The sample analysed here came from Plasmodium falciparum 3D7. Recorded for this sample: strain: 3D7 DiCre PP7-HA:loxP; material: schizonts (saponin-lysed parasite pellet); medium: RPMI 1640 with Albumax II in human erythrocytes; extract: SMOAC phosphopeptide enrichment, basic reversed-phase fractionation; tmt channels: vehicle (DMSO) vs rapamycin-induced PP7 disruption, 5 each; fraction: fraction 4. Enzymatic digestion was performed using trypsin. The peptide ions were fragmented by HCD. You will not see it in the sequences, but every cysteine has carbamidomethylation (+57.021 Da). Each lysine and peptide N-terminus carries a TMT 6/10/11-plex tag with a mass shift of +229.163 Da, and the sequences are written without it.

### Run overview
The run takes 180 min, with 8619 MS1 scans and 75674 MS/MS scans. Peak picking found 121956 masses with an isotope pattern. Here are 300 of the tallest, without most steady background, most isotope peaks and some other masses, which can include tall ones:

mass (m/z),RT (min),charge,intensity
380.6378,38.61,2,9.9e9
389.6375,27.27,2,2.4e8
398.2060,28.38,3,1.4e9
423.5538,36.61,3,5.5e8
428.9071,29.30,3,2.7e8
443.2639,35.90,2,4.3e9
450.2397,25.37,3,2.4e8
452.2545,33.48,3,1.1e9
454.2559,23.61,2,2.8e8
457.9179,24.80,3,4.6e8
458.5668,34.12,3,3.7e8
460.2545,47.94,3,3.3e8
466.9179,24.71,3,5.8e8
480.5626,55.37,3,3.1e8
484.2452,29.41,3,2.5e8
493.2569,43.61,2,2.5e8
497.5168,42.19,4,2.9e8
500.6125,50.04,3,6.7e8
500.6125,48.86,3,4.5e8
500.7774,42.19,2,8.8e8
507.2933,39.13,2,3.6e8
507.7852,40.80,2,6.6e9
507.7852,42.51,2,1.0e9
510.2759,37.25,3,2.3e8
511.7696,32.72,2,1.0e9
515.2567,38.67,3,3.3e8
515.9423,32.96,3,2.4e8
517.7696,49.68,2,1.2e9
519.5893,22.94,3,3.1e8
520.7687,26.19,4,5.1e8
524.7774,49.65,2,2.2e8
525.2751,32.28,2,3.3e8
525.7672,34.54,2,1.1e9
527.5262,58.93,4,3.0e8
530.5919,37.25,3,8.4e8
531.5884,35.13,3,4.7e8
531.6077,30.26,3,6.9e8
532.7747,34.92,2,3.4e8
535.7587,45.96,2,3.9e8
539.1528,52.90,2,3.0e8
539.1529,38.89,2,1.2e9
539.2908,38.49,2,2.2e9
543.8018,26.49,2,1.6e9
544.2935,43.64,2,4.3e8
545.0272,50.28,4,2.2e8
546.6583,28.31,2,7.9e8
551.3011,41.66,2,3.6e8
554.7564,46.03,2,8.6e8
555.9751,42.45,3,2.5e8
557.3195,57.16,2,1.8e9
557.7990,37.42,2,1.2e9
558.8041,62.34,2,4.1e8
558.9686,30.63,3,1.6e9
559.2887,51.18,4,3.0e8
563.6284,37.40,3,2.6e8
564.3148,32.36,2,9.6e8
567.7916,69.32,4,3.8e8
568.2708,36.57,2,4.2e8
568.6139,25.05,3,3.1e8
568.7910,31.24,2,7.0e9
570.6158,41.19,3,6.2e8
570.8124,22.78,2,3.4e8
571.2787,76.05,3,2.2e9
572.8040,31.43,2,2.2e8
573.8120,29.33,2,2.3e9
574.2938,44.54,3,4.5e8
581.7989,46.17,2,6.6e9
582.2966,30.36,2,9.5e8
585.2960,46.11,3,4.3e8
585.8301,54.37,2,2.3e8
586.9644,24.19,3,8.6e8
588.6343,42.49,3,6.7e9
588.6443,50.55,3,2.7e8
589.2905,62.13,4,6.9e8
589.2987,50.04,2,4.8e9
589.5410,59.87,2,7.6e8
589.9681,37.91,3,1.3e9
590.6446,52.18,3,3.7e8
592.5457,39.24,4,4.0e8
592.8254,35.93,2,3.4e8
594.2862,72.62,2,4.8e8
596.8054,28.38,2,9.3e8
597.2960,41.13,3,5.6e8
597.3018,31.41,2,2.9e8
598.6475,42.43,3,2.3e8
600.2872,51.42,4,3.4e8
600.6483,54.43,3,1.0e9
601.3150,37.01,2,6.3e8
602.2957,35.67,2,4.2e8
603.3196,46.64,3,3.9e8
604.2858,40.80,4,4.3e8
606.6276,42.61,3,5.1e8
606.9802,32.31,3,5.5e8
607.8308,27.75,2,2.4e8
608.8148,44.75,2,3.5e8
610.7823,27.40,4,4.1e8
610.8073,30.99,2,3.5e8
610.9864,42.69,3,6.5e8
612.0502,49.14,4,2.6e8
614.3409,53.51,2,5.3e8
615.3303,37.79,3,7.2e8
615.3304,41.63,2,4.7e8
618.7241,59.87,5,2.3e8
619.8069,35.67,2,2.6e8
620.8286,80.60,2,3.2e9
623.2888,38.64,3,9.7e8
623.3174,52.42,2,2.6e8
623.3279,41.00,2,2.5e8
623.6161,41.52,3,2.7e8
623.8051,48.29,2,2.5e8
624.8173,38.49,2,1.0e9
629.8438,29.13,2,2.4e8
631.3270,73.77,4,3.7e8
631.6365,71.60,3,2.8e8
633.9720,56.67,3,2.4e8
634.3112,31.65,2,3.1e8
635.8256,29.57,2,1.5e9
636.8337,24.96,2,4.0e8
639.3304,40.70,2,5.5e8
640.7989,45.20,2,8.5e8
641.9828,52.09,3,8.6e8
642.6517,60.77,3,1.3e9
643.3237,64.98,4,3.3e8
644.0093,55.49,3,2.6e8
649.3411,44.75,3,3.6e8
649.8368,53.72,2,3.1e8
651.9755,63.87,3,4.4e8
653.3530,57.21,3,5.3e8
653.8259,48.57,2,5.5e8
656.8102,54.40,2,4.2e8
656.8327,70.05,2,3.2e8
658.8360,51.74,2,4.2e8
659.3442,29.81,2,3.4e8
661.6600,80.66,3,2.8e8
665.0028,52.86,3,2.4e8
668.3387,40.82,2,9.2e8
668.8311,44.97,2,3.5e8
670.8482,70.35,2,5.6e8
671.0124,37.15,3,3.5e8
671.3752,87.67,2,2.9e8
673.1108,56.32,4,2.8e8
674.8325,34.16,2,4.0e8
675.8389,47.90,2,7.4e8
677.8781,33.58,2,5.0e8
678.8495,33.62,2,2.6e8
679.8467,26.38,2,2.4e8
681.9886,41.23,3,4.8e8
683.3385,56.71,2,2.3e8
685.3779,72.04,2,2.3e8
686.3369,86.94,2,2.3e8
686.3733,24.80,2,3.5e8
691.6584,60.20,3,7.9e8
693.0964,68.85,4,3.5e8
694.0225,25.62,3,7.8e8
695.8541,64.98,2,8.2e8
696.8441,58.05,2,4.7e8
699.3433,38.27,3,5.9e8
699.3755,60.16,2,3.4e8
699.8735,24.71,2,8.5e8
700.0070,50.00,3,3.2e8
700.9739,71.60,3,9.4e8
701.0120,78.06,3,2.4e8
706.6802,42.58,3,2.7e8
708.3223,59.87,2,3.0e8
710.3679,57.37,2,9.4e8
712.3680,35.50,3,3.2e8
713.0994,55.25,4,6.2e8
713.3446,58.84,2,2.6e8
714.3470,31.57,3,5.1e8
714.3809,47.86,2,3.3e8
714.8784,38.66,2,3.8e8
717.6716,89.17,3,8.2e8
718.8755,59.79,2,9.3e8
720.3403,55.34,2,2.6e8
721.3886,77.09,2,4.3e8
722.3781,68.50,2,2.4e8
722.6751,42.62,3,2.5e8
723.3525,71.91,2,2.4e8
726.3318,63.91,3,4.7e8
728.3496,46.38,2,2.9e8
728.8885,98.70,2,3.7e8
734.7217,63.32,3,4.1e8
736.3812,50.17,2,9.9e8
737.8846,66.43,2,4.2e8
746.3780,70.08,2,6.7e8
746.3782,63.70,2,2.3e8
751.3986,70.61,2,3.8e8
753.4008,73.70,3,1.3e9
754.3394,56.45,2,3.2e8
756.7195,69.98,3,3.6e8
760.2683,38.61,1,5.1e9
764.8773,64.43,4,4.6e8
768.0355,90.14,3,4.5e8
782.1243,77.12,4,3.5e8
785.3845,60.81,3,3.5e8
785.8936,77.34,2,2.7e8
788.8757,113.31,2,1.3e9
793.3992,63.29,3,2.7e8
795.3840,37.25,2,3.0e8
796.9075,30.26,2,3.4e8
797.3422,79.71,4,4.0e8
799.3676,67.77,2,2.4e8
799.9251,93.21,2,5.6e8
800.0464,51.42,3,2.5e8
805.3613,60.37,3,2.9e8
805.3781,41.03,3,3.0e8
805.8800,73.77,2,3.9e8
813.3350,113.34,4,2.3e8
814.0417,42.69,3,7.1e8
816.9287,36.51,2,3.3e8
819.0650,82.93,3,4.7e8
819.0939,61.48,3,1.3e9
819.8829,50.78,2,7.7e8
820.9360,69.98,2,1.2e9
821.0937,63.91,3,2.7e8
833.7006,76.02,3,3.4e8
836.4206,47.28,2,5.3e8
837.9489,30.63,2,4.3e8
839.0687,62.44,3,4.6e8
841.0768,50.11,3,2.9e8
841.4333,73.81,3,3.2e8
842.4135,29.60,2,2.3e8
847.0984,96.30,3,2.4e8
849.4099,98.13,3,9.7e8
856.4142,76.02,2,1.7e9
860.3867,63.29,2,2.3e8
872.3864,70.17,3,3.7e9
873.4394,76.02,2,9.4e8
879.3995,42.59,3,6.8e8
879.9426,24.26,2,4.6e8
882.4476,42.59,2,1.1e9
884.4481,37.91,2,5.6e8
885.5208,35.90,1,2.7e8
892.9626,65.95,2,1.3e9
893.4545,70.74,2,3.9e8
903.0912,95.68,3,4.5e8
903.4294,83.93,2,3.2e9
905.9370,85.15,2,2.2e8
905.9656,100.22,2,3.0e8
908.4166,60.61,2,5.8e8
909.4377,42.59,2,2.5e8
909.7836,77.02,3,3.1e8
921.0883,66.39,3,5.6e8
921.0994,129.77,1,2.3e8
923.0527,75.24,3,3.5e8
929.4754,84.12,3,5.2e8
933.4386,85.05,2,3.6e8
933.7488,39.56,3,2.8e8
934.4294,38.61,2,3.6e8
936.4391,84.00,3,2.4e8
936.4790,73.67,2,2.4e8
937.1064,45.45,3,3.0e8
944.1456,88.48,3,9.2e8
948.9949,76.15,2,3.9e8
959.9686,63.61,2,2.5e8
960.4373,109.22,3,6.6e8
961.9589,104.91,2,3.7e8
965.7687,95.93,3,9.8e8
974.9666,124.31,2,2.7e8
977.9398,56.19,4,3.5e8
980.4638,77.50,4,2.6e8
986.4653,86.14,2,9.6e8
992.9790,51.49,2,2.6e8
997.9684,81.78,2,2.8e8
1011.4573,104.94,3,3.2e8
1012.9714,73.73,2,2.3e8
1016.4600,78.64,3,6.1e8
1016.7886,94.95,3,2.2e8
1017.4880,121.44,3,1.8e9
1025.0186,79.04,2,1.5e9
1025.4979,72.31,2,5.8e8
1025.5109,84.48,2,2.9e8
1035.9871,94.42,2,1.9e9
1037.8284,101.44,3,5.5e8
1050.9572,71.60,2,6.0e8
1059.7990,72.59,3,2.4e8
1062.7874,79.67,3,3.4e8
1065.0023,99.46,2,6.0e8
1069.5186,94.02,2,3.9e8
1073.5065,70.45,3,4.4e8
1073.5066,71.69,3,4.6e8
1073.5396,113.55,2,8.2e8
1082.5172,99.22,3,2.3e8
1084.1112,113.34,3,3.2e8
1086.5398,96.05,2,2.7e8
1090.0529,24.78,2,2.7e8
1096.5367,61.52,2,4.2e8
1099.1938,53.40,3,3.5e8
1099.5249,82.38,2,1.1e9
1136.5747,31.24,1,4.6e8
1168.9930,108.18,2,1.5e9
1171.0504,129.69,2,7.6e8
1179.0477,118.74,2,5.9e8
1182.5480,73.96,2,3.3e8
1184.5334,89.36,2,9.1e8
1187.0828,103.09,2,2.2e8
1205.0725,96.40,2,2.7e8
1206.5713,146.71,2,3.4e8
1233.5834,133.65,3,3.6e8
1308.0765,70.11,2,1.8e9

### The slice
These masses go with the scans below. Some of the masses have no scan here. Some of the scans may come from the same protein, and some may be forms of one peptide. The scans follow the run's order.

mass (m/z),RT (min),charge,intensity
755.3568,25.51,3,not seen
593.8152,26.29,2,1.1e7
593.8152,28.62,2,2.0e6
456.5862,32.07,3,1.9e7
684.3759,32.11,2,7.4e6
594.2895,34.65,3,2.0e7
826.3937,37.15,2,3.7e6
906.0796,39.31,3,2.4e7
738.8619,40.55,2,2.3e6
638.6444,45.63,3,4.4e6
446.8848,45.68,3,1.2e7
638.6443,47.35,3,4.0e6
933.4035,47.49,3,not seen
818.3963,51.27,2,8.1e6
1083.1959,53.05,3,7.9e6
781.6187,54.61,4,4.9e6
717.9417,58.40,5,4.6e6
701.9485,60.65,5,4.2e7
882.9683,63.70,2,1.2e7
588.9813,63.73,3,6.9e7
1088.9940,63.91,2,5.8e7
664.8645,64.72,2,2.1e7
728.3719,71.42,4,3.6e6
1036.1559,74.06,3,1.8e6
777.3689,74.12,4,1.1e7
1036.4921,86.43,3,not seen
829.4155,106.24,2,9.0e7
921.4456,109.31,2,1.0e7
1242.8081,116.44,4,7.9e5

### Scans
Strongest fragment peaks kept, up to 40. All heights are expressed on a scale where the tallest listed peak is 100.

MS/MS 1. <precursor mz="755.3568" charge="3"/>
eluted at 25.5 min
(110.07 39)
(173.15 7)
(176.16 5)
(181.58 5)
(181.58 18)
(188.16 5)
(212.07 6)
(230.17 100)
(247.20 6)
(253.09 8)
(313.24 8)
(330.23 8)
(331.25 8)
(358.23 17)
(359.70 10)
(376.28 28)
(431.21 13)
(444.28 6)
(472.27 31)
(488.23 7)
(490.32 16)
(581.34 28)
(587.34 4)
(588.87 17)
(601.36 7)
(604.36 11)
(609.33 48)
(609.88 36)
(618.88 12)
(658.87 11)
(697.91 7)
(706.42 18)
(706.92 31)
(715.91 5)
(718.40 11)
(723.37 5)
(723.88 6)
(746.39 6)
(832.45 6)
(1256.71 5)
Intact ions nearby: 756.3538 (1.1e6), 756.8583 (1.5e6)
What each peak is:
mz,ion
110.07,immonium H
230.17,intact tag
253.09,int HD
330.23,a1
358.23,b1
376.28,y1
431.21,b5^2+
444.28,a2
472.27,b2
488.23,b6^2+
490.32,y2
581.34,a3
587.34,y3-17
604.36,y3
609.33,b3
718.40,y4
746.39,b4
832.45,y5
Best hit: QNHHDNNNNDNNNNK (confidence 0.99)
Source protein: Uncharacterized protein (PF3D7_1248700, Q8I4U7)

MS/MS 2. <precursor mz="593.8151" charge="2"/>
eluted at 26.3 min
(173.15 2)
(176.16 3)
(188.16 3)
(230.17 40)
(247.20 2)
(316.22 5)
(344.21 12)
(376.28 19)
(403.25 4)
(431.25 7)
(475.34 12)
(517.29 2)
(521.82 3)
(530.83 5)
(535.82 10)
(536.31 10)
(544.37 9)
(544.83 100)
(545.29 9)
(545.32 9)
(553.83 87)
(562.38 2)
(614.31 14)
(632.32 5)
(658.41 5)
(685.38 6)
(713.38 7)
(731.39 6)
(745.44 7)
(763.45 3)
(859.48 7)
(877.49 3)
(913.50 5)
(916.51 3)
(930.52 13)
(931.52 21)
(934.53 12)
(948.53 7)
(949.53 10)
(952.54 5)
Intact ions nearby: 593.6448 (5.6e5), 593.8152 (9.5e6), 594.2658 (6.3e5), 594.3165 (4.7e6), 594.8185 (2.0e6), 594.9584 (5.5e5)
What each peak is:
mz,ion
230.17,intact tag
316.22,a1
344.21,b1
376.28,y1
403.25,a2
431.25,b2
544.83,precursor-98^2+
658.41,y5-98
713.38,b6-98
745.44,y6-98
Best hit: NSGVGS[Phospho]K (confidence 0.80); or NSGGVS[Phospho]K (confidence 0.05)
Source protein: Uncharacterized protein (PF3D7_1248700, Q8I4U7), if the peptide is right

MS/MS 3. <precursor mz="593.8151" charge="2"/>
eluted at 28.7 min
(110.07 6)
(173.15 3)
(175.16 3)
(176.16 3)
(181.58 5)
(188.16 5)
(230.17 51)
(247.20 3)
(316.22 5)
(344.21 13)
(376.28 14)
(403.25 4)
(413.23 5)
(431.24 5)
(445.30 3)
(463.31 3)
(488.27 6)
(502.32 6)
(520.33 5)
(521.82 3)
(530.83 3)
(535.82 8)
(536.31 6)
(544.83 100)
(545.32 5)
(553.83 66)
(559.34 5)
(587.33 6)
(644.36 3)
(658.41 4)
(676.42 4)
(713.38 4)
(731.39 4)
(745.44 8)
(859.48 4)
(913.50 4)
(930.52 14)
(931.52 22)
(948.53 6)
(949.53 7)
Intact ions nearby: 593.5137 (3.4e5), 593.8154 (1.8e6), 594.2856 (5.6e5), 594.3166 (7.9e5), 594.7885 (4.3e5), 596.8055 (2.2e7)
What each peak is:
mz,ion
230.17,intact tag
316.22,a1
344.21,b1
376.28,y1
403.25,a2
413.23,b2-18
431.24,b2
445.30,y2-98
488.27,b3
502.32,y3-98
544.83,precursor-98^2+
559.34,a4
587.33,b4
644.36,b5
658.41,y5-98
713.38,b6-98
745.44,y6-98
Best hit: NSGVGS[Phospho]K (confidence 0.99)
Source protein: Uncharacterized protein (PF3D7_1248700, Q8I4U7)

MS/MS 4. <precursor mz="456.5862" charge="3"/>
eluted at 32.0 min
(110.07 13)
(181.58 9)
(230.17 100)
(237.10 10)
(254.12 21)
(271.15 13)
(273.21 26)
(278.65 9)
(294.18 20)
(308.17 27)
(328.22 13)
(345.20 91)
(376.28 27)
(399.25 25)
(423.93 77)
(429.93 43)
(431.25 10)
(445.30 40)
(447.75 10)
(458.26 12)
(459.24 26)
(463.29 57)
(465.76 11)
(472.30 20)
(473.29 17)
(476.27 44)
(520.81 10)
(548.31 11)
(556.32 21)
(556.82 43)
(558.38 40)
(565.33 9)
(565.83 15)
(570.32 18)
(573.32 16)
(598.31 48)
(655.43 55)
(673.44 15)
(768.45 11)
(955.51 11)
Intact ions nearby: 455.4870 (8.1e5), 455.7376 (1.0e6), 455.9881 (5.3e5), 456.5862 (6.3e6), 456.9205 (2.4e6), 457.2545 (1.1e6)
What each peak is:
mz,ion
230.17,intact tag
271.15,int NR
308.17,b3^2+
328.22,y4-98^2+
345.20,b1
376.28,y1
423.93,precursor-98^3+
431.25,a2
445.30,y2-98
447.75,b6-98^2+
459.24,b2
463.29,y6-98^2+
558.38,y3-98
598.31,b3-17
655.43,y4-98
Best hit: DNRPLS[Phospho]K (confidence 0.99)
Source protein: Uncharacterized protein (PF3D7_1313500, Q8IEH8)

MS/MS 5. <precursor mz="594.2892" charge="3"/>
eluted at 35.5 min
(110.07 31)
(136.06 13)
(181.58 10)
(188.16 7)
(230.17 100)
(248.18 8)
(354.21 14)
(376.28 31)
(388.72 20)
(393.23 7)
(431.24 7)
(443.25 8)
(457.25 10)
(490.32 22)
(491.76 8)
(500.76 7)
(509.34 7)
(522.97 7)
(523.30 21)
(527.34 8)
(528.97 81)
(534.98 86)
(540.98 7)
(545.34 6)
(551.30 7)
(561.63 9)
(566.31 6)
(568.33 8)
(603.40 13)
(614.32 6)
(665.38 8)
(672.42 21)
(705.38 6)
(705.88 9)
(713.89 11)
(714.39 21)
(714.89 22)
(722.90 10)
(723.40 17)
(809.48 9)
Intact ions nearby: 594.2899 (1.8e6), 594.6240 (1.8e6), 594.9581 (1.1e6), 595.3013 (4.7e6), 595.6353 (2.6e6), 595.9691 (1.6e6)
What each peak is:
mz,ion
110.07,immonium H
230.17,intact tag
354.21,b4^2+
376.28,y1
388.72,b5-98^2+
393.23,b1
457.25,b6-98^2+
490.32,y2
551.30,b3
561.63,precursor-98^3+
603.40,y3
672.42,y4-98
809.48,y5-98
Best hit: YGTRS[Phospho]HS[Phospho]INK (confidence 0.99)
Source protein: Uncharacterized protein (PF3D7_1248700, Q8I4U7)

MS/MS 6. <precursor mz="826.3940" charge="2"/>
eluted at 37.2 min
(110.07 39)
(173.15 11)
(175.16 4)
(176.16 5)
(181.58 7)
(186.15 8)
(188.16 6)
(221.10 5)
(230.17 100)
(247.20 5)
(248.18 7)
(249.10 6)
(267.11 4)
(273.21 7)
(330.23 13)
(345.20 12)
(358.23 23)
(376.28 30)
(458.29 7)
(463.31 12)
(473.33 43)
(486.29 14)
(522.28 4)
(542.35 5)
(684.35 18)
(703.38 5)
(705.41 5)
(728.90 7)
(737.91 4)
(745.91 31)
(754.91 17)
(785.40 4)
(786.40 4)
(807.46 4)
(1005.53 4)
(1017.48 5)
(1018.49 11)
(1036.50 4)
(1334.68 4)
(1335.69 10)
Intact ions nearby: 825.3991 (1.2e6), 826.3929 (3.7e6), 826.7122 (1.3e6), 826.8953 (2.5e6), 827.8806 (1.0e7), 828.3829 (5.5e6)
What each peak is:
mz,ion
230.17,intact tag
330.23,a1
358.23,b1
376.28,y1
458.29,a2
473.33,y2
486.29,b2
542.35,y3-98
684.35,b4-64
705.41,y4-98
785.40,b5-64
Best hit: QQM[Oxidation]DTYS[Phospho]PK (confidence 0.98)
Source protein: Uncharacterized protein (PF3D7_1248700, Q8I4U7)

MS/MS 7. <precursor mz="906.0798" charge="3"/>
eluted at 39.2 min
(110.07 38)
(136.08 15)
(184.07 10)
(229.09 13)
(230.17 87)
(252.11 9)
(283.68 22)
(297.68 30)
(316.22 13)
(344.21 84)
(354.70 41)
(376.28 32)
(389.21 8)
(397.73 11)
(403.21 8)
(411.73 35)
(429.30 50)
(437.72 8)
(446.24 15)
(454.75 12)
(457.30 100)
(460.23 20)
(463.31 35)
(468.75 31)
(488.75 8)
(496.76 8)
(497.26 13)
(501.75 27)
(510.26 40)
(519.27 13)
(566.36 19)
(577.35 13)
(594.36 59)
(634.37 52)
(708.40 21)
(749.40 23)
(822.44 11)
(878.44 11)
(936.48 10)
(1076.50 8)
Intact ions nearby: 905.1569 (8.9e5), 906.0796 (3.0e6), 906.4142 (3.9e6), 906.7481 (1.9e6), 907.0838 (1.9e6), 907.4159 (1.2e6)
What each peak is:
mz,ion
110.07,immonium H
136.08,immonium Y
229.09,int NN
230.17,intact tag
252.11,int HN
297.68,b3^2+
316.22,a1
344.21,b1
354.70,b4^2+
376.28,y1
403.21,b5-17^2+
411.73,b5^2+
429.30,a2
457.30,b2
460.23,b6-17^2+
463.31,y2
468.75,b6^2+
510.26,b7-18^2+
519.27,b7^2+
566.36,a3
577.35,y3
594.36,b3
634.37,y4
708.40,b4
749.40,y5
822.44,b5
878.44,y6
936.48,b6
1076.50,y8-98
Best hit: NIHNNNTVEYNS[Phospho]EEDGNSK (confidence 0.55); or NIHNNNTVEY[Phospho]NSEEDGNSK (confidence 0.20); or NIHNNNT[Phospho]VEYNSEEDGNSK (confidence 0.20)
Source protein: Uncharacterized protein (PF3D7_1313500, Q8IEH8)

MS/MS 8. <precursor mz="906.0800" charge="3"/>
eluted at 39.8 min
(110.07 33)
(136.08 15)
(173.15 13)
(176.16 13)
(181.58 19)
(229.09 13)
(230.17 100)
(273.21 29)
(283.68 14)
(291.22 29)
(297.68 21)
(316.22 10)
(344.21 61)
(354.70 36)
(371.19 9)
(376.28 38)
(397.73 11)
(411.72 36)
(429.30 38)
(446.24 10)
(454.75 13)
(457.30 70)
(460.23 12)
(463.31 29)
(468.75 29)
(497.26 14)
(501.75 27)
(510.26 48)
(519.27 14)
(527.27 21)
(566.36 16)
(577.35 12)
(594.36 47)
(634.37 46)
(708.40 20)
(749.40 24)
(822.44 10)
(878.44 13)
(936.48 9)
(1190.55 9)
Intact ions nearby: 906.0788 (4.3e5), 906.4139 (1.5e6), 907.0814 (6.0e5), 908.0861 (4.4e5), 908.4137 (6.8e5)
What each peak is:
mz,ion
110.07,immonium H
136.08,immonium Y
229.09,int NN
230.17,intact tag
297.68,b3^2+
316.22,a1
344.21,b1
354.70,b4^2+
376.28,y1
411.72,b5^2+
429.30,a2
457.30,b2
460.23,b6-17^2+
463.31,y2
468.75,b6^2+
510.26,b7-18^2+
519.27,b7^2+
566.36,a3
577.35,y3
594.36,b3
634.37,y4
708.40,b4
749.40,y5
822.44,b5
878.44,y6
936.48,b6
1190.55,y9-98
Best hit: NIHNNNTVEYNS[Phospho]EEDGNSK (confidence 0.60); or NIHNNNT[Phospho]VEYNSEEDGNSK (confidence 0.20); or NIHNNNTVEY[Phospho]NSEEDGNSK (confidence 0.15)
Source protein: Uncharacterized protein (PF3D7_1313500, Q8IEH8)

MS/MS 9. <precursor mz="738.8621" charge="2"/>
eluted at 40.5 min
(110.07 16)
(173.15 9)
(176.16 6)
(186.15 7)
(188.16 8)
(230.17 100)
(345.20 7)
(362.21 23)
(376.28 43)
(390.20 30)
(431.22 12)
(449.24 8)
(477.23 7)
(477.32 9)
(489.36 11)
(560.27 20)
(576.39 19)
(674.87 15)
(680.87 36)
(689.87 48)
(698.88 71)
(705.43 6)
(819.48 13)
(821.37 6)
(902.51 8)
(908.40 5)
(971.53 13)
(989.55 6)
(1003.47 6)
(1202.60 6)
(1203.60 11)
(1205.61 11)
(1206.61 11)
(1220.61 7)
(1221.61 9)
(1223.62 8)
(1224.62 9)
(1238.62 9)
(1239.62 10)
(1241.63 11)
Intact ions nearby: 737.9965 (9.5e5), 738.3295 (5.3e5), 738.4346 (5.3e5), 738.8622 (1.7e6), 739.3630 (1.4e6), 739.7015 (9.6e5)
What each peak is:
mz,ion
230.17,intact tag
362.21,a1
376.28,y1
390.20,b1
449.24,a2
477.23,b2
489.36,y2
560.27,b3-98
576.39,y3
689.87,precursor-98^2+
705.43,y4
819.48,y5
902.51,y6-98
989.55,y7-98
1003.47,b7-98
Best hit: CST[Phospho]NESLK (confidence 0.99)
Source protein: Uncharacterized protein (PF3D7_1248700, Q8I4U7)

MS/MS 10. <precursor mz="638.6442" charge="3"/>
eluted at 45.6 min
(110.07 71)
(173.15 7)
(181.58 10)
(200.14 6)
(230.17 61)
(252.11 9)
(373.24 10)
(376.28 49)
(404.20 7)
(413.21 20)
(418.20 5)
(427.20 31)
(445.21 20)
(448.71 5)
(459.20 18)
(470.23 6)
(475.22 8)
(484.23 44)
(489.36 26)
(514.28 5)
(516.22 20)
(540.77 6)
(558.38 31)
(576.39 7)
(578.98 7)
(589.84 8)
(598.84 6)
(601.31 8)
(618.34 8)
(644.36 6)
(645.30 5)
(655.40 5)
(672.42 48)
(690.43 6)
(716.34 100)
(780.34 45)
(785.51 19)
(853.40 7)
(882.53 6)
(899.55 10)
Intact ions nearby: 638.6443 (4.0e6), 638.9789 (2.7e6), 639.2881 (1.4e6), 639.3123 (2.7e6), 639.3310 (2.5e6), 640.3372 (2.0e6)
What each peak is:
mz,ion
110.07,immonium H
230.17,intact tag
252.11,int HN
376.28,y1
459.20,b6^2+
489.36,y2
514.28,b3-64
516.22,b7^2+
558.38,y3-98
601.31,b4-64
672.42,y4-98
716.34,b5-64
780.34,b5
785.51,y5-98
853.40,b6-64
899.55,y6-98
Best hit: M[Oxidation]NSSDHNLNS[Phospho]LK (confidence 0.99)
Source protein: Uncharacterized protein (PF3D7_1248700, Q8I4U7)

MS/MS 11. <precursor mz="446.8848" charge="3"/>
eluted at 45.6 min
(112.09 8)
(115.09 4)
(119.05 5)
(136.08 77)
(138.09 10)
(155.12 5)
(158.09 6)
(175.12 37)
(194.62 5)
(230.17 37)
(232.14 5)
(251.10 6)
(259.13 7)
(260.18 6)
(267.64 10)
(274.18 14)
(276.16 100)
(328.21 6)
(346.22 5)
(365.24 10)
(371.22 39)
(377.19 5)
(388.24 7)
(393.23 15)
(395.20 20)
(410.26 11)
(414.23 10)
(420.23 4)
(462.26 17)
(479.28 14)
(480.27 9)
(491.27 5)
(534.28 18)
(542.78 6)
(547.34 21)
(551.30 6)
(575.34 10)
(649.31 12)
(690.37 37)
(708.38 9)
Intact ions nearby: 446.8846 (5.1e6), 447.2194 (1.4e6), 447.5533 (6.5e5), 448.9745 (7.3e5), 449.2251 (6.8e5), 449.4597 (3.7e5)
What each peak is:
mz,ion
112.09,immonium R-17
136.08,immonium Y
158.09,y1-17
175.12,y1
194.62,y3^2+
230.17,intact tag
267.64,y4-17^2+
276.16,y4^2+
365.24,a1
371.22,y3-17
377.19,int YGR
388.24,y3
393.23,b1
414.23,precursor-98^3+
462.26,b2-98
534.28,y4-17
551.30,y4
575.34,b3-98
649.31,y5-17
690.37,b4-98
Best hit: YS[Phospho]IDYGRR (confidence 0.99)
Source protein: Uncharacterized protein (PF3D7_1248700, Q8I4U7)

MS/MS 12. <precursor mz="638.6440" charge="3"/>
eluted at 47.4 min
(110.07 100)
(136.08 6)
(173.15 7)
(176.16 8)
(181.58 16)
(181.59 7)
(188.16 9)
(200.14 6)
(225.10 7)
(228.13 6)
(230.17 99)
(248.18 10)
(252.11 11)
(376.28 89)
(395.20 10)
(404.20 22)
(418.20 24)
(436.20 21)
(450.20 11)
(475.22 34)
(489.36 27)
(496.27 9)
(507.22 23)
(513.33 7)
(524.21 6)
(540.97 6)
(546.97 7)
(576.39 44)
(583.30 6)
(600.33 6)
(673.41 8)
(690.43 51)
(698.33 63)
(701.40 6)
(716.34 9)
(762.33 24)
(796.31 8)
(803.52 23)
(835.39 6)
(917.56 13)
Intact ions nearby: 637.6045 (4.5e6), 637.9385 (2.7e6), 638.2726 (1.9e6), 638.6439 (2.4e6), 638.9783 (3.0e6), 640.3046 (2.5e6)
What each peak is:
mz,ion
110.07,immonium H
200.14,int NL-28
228.13,int NL
230.17,intact tag
252.11,int HN
376.28,y1
450.20,b6-98^2+
489.36,y2
507.22,b7-98^2+
576.39,y3
673.41,y4-17
690.43,y4
762.33,b5-98
796.31,b5-64
803.52,y5
917.56,y6
Best hit: M[Oxidation]NSS[Phospho]DHNLNSLK (confidence 0.50); or M[Oxidation]NS[Phospho]SDHNLNSLK (confidence 0.45)
Source protein: Uncharacterized protein (PF3D7_1248700, Q8I4U7)

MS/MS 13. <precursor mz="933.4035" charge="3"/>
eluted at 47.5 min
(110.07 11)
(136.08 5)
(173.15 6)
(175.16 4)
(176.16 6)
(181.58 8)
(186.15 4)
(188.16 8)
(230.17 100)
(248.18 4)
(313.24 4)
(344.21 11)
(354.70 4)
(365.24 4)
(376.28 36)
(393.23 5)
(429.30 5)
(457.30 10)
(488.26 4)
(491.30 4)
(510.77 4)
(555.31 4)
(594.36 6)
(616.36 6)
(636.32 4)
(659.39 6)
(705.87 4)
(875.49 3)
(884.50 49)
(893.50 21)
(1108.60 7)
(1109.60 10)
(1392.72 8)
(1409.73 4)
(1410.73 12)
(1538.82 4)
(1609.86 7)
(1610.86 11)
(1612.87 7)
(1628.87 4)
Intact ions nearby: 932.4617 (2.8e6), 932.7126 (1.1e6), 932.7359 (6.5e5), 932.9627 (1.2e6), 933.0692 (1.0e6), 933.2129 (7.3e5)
What each peak is:
mz,ion
110.07,immonium H
136.08,immonium Y
230.17,intact tag
344.21,b1
354.70,b4^2+
376.28,y1
429.30,a2
457.30,b2
594.36,b3
616.36,y4-98
Best hit: NIHNNNTVEY[Phospho]NSEEDGNS[Phospho]K at M+2 (confidence 0.25); or NIHNNNTVEYNS[Phospho]EEDGNS[Phospho]K at M+2 (confidence 0.25); or NIHNNNT[Phospho]VEYNSEEDGNS[Phospho]K at M+2 (confidence 0.15)
Source protein: Uncharacterized protein (PF3D7_1313500, Q8IEH8), if the peptide is right

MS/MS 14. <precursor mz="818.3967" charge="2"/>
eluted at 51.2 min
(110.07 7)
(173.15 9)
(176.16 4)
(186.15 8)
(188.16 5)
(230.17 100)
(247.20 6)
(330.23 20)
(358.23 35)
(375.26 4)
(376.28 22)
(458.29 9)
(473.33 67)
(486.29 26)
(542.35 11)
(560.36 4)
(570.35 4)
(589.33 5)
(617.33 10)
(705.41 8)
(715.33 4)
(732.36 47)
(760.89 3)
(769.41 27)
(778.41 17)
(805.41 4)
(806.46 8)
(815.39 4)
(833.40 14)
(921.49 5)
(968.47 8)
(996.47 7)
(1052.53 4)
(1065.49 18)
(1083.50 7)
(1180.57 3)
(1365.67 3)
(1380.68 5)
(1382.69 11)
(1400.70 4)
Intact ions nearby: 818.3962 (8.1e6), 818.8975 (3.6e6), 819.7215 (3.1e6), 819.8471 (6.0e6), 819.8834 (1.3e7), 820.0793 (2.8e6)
Compared with scan 6, the neutral mass is about 15.99 Da lighter. Recurring here: that scan's b1, b2, y1 and y2.
What each peak is:
mz,ion
230.17,intact tag
330.23,a1
358.23,b1
376.28,y1
458.29,a2
473.33,y2
486.29,b2
542.35,y3-98
589.33,a3
617.33,b3
705.41,y4-98
715.33,b4-17
732.36,b4
769.41,precursor-98^2+
805.41,a5
806.46,y5-98
815.39,b5-18
833.40,b5
921.49,y6-98
968.47,a6
996.47,b6
1052.53,y7-98
1065.49,b7-98
Best hit: QQMDTYS[Phospho]PK (confidence 0.99)
Source protein: Uncharacterized protein (PF3D7_1248700, Q8I4U7)

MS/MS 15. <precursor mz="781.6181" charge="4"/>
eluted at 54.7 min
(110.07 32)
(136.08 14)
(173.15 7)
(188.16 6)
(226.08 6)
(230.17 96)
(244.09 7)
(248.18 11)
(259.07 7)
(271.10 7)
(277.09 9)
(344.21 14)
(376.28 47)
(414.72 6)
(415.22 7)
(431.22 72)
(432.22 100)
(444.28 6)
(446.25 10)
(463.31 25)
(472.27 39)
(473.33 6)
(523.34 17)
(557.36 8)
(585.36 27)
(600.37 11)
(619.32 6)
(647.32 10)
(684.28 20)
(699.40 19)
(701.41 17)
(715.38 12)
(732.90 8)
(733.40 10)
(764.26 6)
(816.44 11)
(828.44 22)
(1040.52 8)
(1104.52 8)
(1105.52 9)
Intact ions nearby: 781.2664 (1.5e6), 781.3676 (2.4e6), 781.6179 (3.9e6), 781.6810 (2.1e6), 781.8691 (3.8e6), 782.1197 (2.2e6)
What each peak is:
mz,ion
110.07,immonium H
230.17,intact tag
344.21,b1
376.28,y1
444.28,a2
463.31,y2
472.27,b2
557.36,a3
585.36,b3
600.37,y3
699.40,b4
701.41,y4
816.44,y5
828.44,b5
1040.52,b7-64
1104.52,b7
1105.52,b7 M+1
Best hit: NQINEM[Oxidation]EIIS[Phospho]NSVEENHDTHSK at M+1 (confidence 0.50); or NQINEM[Oxidation]EIISNS[Phospho]VEENHDTHSK at M+1 (confidence 0.45)
Source protein: Uncharacterized protein (PF3D7_1248700, Q8I4U7)

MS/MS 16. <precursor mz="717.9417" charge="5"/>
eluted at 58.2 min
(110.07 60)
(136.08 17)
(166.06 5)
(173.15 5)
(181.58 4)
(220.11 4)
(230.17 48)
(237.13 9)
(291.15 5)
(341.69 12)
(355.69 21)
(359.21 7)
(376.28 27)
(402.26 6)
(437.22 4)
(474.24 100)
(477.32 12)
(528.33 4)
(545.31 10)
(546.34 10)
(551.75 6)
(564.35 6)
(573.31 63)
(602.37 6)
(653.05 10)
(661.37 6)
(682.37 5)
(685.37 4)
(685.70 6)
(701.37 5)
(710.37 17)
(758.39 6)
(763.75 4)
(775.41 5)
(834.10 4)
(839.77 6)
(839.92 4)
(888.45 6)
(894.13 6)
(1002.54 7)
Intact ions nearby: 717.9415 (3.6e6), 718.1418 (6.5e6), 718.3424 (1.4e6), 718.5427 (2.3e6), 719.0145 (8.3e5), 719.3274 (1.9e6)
What each peak is:
mz,ion
110.07,immonium H
136.08,immonium Y
230.17,intact tag
237.13,int VH
355.69,b4^2+
359.21,b1
376.28,y1
437.22,b5^2+
474.24,b2
477.32,y2
545.31,a3
546.34,y3-98
551.75,b7^2+
573.31,b3
661.37,y4-98
682.37,a4
710.37,b4
775.41,y5-98
1002.54,y7-98
Best hit: EDVHYNDEEEKKS[Phospho]DLNNDS[Phospho]TK (confidence 0.98)
Source protein: Uncharacterized protein (PF3D7_1248700, Q8I4U7)

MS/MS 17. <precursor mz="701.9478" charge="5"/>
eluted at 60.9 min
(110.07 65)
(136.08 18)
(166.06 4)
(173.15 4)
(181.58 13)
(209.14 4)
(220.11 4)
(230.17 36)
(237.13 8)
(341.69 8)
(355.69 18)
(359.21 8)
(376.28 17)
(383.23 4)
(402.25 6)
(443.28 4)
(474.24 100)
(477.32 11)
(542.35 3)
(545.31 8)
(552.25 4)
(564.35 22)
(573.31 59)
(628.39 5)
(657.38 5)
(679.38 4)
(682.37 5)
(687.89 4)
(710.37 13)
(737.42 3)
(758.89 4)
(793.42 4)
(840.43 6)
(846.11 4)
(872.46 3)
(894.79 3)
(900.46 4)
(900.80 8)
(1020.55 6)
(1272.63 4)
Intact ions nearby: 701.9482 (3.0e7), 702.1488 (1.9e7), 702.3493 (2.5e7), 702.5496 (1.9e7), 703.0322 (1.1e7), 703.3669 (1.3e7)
Compared with scan 16, the neutral mass is about 79.97 Da lighter. Shared peaks include scan 16's b1, b2, b3, b4, b4^2+, y1 and y2.
What each peak is:
mz,ion
110.07,immonium H
136.08,immonium Y
209.14,int VH-28
230.17,intact tag
237.13,int VH
355.69,b4^2+
359.21,b1
376.28,y1
474.24,b2
477.32,y2
545.31,a3
564.35,y3
573.31,b3
679.38,y4
682.37,a4
710.37,b4
793.42,y5
840.43,y15^3+
1020.55,y7
Best hit: EDVHYNDEEEKKS[Phospho]DLNNDSTK (confidence 0.75); or EDVHY[Phospho]NDEEEKKSDLNNDSTK (confidence 0.20)
Source protein: Uncharacterized protein (PF3D7_1248700, Q8I4U7)

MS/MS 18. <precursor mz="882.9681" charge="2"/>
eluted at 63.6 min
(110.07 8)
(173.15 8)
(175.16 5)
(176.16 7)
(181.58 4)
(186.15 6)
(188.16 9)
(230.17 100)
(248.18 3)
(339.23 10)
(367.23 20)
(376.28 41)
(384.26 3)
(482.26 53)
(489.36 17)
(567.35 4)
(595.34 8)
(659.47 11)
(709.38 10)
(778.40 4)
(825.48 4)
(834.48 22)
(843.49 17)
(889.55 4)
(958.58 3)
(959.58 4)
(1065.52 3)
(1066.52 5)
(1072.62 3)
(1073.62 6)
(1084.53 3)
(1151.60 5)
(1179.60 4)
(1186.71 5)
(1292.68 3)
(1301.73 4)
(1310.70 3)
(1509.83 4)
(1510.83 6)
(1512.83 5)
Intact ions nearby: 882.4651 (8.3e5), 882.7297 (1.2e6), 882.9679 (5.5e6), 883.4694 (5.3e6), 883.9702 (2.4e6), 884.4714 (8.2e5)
What each peak is:
mz,ion
110.07,immonium H
230.17,intact tag
339.23,a1
367.23,b1
376.28,y1
482.26,b2
489.36,y2
567.35,a3
595.34,b3
659.47,y4
709.38,b4
778.40,b5-98
889.55,y6
958.58,y7-98
1065.52,b8-98
1072.62,y8-98
Best hit: HDINS[Phospho]TEGIIK (confidence 0.95)
Source protein: Uncharacterized protein (PF3D7_1248700, Q8I4U7)

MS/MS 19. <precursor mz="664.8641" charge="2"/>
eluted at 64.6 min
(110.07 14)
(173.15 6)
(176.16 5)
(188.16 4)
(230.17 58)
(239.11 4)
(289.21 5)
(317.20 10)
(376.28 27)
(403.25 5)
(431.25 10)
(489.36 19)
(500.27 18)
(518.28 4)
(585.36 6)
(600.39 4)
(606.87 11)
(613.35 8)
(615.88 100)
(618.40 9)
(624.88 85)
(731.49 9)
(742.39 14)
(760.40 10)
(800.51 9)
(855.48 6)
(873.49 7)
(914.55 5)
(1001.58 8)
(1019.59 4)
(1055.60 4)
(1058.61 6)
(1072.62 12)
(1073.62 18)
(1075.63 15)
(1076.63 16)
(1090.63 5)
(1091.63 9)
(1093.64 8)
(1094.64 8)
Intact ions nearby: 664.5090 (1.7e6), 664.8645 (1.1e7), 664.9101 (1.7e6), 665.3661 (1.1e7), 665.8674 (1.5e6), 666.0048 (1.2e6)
What each peak is:
mz,ion
230.17,intact tag
289.21,a1
317.20,b1
376.28,y1
403.25,a2
431.25,b2
489.36,y2
500.27,b3-98
600.39,y3-18
613.35,b4-98
615.88,precursor-98^2+
618.40,y3
731.49,y4
742.39,b5-98
800.51,y5-98
855.48,b6-98
914.55,y6-98
Best hit: SNS[Phospho]LELK (confidence 0.99)
Source protein: Uncharacterized protein (PF3D7_1248700, Q8I4U7)

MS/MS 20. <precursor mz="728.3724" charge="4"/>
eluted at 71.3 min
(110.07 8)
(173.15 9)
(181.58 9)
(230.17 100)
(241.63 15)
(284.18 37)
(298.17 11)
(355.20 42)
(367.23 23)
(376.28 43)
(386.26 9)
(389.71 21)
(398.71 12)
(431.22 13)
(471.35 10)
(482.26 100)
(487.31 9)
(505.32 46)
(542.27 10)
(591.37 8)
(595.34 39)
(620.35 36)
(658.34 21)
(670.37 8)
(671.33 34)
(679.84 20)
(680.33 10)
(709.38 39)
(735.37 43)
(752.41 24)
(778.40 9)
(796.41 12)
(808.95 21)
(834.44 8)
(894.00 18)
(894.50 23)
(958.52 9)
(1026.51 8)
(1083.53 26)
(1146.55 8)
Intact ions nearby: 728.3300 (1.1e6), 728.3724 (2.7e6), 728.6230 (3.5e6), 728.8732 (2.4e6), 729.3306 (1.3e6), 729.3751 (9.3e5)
Against scan 18, the neutral mass is about 1145.54 Da heavier. Shared peaks include scan 18's b1, b2, b3, b4 and y1.
What each peak is:
mz,ion
110.07,immonium H
230.17,intact tag
241.63,b2^2+
298.17,b3^2+
355.20,b4^2+
367.23,b1
376.28,y1
389.71,b5-18^2+
398.71,b5^2+
471.35,int IK
482.26,b2
487.31,y2-18
505.32,y2
542.27,b8^2+
595.34,b3
620.35,y3
709.38,b4
735.37,y4
752.41,y9-98^2+
778.40,b5-18
796.41,b5
808.95,y10-98^2+
834.44,y5
894.00,y12-98^2+
894.50,y12-98^2+ M+1
958.52,y13-98^2+
1026.51,b7
1083.53,b8
1146.55,y8-98
Best hit: HDINSTEGIIKS[Phospho]ENVDDEK (confidence 0.99)
Source protein: Uncharacterized protein (PF3D7_1248700, Q8I4U7)

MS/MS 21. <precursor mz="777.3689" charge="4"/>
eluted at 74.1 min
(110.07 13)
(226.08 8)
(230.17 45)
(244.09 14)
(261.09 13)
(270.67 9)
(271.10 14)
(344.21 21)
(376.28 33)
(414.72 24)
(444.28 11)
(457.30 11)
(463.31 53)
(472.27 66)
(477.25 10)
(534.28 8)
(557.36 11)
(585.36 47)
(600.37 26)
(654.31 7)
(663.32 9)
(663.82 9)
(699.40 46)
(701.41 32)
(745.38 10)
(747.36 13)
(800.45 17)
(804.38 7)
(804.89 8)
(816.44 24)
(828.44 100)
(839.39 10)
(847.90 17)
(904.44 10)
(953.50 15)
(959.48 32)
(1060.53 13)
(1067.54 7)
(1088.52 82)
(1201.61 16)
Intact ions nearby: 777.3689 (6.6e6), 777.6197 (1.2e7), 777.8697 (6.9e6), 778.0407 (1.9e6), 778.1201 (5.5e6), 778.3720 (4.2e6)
What each peak is:
mz,ion
110.07,immonium H
226.08,int NE-18
230.17,intact tag
244.09,int NE
261.09,int EM
344.21,b1
376.28,y1
444.28,a2
463.31,y2
472.27,b2
477.25,y6^2+
534.28,y7^2+
557.36,a3
585.36,b3
600.37,y3
654.31,y9-18^2+
663.32,y9^2+
663.82,y9^2+ M+1
699.40,b4
701.41,y4
747.36,y11-98^2+
800.45,a5
804.38,y12-98^2+
804.89,y12-98^2+ M+1
816.44,y5
828.44,b5
847.90,y13-98^2+
904.44,y14-98^2+
953.50,y6
959.48,b6
1060.53,a7
1067.54,y7
1088.52,b7
1201.61,b8
Best hit: NQINEMEIISNS[Phospho]VEENHDTHSK (confidence 0.95)
Source protein: Uncharacterized protein (PF3D7_1248700, Q8I4U7)

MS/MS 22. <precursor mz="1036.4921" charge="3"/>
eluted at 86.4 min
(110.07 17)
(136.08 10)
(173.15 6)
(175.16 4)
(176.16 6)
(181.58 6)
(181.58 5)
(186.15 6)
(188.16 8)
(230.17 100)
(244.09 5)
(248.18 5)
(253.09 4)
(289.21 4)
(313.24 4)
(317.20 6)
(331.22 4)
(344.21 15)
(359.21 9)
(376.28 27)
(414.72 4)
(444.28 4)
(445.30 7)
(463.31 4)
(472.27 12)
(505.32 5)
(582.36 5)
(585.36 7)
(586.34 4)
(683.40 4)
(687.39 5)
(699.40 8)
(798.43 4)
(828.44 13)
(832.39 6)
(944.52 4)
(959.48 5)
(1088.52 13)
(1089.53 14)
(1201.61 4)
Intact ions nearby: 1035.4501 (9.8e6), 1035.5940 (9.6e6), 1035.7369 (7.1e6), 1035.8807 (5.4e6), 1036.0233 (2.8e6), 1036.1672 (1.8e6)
What each peak is:
mz,ion
110.07,immonium H
230.17,intact tag
344.21,b1
376.28,y1
444.28,a2
445.30,y2-98
472.27,b2
582.36,y3-98
585.36,b3
683.40,y4-98
699.40,b4
798.43,y5-98
828.44,b5
959.48,b6
1088.52,b7
1089.53,b7 M+1
1201.61,b8
Best hit: NQINEMEIISNSVEENHDTHS[Phospho]K at M+1 (confidence 0.65); or NQINEMEIISNSVEENHDT[Phospho]HSK at M+1 (confidence 0.30)
Source protein: Uncharacterized protein (PF3D7_1248700, Q8I4U7)

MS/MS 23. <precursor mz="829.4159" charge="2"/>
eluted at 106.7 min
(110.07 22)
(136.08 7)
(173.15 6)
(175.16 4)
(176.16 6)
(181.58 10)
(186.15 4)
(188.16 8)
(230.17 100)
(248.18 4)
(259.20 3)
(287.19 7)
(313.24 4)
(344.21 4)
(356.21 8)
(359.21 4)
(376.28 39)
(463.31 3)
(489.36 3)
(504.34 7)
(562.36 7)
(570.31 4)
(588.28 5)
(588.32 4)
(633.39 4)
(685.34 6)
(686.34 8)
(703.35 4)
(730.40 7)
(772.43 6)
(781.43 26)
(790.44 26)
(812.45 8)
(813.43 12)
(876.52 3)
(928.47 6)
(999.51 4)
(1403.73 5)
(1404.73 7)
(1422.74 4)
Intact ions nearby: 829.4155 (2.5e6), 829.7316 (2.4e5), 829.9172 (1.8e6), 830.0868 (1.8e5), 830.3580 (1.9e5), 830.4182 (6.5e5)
What each peak is:
mz,ion
230.17,intact tag
259.20,a1
287.19,b1
356.21,b2-98
376.28,y1
562.36,y2
570.31,b4-98
633.39,y3
685.34,b5-98
Best hit: GS[Phospho]VDDLEAWK (confidence 0.99)
Source protein: Uncharacterized protein (PF3D7_1248700, Q8I4U7)

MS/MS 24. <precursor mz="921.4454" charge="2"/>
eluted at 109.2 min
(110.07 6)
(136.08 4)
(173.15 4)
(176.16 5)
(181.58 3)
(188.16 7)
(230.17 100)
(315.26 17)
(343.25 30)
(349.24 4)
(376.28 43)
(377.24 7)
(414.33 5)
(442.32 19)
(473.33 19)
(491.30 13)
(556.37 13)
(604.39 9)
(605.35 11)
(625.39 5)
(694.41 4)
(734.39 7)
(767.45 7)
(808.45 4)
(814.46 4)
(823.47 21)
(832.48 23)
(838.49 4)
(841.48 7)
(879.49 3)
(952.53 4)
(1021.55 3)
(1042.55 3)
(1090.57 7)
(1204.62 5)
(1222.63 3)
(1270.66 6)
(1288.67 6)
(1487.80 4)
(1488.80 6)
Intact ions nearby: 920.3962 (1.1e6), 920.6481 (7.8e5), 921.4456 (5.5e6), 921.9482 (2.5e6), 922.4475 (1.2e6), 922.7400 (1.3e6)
What each peak is:
mz,ion
136.08,immonium Y
230.17,intact tag
315.26,a1
343.25,b1
376.28,y1
414.33,a2
442.32,b2
491.30,y2
556.37,b3
604.39,y3
625.39,b4-98
767.45,y4
838.49,y5
952.53,y6
1021.55,y7-98
Best hit: LVNS[Phospho]S[Phospho]NAYIDK (confidence 0.99)
Source protein: Uncharacterized protein (PF3D7_1313500, Q8IEH8)

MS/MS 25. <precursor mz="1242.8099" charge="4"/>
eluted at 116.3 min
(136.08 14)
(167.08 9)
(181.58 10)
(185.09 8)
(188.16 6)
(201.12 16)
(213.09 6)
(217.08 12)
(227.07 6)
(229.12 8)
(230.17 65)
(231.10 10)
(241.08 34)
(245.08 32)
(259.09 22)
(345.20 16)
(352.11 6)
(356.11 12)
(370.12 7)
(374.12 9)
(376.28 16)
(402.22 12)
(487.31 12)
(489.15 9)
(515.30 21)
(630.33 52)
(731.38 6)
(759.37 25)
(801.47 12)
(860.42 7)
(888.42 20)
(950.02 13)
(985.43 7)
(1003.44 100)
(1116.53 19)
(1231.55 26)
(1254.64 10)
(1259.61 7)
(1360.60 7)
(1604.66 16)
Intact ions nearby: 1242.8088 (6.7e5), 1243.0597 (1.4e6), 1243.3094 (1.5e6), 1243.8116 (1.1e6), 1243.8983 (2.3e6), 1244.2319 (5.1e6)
What each peak is:
mz,ion
136.08,immonium Y
167.08,int PS-18
185.09,int PS
201.12,int ID-28
217.08,int DE-28
227.07,int DE-18
229.12,int ID
230.17,intact tag
231.10,int EE-28
241.08,int EE-18
245.08,int DE
259.09,int EE
345.20,b1
356.11,int DEE-18
374.12,int DEE
376.28,y1
402.22,b2
487.31,a3
489.15,int DEED
515.30,b3
630.33,b4
731.38,a5
759.37,b5
860.42,a6
888.42,b6
950.02,y11-98^2+
985.43,b7-18
1003.44,b7
1116.53,b8
1231.55,b9
1254.64,y16-98^2+
1360.60,b10
1604.66,b12
Best hit: DGIDEEDIDEEDIEEEEEPSYFDEYNLS[Phospho]YEERKK (confidence 0.80); or DGIDEEDIDEEDIEEEEEPS[Phospho]YFDEYNLSYEERKK (confidence 0.05)
Source protein: Uncharacterized protein (PF3D7_1248700, Q8I4U7)

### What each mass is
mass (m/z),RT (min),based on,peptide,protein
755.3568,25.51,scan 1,QNHHDNNNNDNNNNK,Uncharacterized protein (Q8I4U7)
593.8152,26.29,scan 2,NSGVGS[Phospho]K (uncertain),"Uncharacterized protein (Q8I4U7), if the peptide is right"
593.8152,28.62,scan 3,NSGVGS[Phospho]K,Uncharacterized protein (Q8I4U7)
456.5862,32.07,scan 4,DNRPLS[Phospho]K,Uncharacterized protein (Q8IEH8)
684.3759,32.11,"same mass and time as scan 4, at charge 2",DNRPLS[Phospho]K,Uncharacterized protein (Q8IEH8)
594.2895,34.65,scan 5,YGTRS[Phospho]HS[Phospho]INK,Uncharacterized protein (Q8I4U7)
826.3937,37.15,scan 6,QQM[Oxidation]DTYS[Phospho]PK,Uncharacterized protein (Q8I4U7)
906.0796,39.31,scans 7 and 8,NIHNNNTVEYNS[Phospho]EEDGNSK (site uncertain),Uncharacterized protein (Q8IEH8)
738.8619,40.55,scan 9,CST[Phospho]NESLK,Uncharacterized protein (Q8I4U7)
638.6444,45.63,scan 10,M[Oxidation]NSSDHNLNS[Phospho]LK,Uncharacterized protein (Q8I4U7)
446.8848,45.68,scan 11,YS[Phospho]IDYGRR,Uncharacterized protein (Q8I4U7)
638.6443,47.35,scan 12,M[Oxidation]NSS[Phospho]DHNLNSLK (site uncertain),Uncharacterized protein (Q8I4U7)
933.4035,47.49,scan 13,NIHNNNTVEY[Phospho]NSEEDGNS[Phospho]K at M+2 (only a guess),"Uncharacterized protein (Q8IEH8), if the peptide is right"
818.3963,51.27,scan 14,QQMDTYS[Phospho]PK,Uncharacterized protein (Q8I4U7)
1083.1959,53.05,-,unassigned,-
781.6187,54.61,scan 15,NQINEM[Oxidation]EIIS[Phospho]NSVEENHDTHSK at M+1 (site uncertain),Uncharacterized protein (Q8I4U7)
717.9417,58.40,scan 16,EDVHYNDEEEKKS[Phospho]DLNNDS[Phospho]TK,Uncharacterized protein (Q8I4U7)
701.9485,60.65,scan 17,EDVHYNDEEEKKS[Phospho]DLNNDSTK (site uncertain),Uncharacterized protein (Q8I4U7)
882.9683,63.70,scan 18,HDINS[Phospho]TEGIIK,Uncharacterized protein (Q8I4U7)
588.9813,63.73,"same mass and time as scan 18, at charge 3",HDINS[Phospho]TEGIIK,Uncharacterized protein (Q8I4U7)
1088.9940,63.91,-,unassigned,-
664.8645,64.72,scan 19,SNS[Phospho]LELK,Uncharacterized protein (Q8I4U7)
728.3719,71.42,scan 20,HDINSTEGIIKS[Phospho]ENVDDEK,Uncharacterized protein (Q8I4U7)
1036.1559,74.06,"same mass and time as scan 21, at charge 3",NQINEMEIISNS[Phospho]VEENHDTHSK,Uncharacterized protein (Q8I4U7)
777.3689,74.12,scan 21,NQINEMEIISNS[Phospho]VEENHDTHSK,Uncharacterized protein (Q8I4U7)
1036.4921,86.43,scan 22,NQINEMEIISNSVEENHDTHS[Phospho]K at M+1 (site uncertain),Uncharacterized protein (Q8I4U7)
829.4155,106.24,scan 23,GS[Phospho]VDDLEAWK,Uncharacterized protein (Q8I4U7)
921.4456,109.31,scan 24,LVNS[Phospho]S[Phospho]NAYIDK,Uncharacterized protein (Q8IEH8)
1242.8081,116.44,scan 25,DGIDEEDIDEEDIEEEEEPSYFDEYNLS[Phospho]YEERKK (site uncertain),Uncharacterized protein (Q8I4U7)

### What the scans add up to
- Scans 1, 3, 5, 6, 9, 10, 11, 12, 14, 15, 16, 17, 18, 19, 20, 21, 22, 23 and 25: 14 peptides of Uncharacterized protein (PF3D7_1248700, Q8I4U7). These scans cover residues 77-84, 218-226, 248-269, 306-312, 353-360, 574-607, 739-745, 823-843, 930-948, 1158-1167, 1333-1342, 1710-1724 and 1796-1807 of its 1989 residues. Scan 2 may belong here too.
- Scans 4, 7, 8 and 24: 3 peptides of Uncharacterized protein (PF3D7_1313500, Q8IEH8). These scans cover residues 588-594, 745-763 and 1688-1698 of its 1737 residues. Scan 13 may belong here too.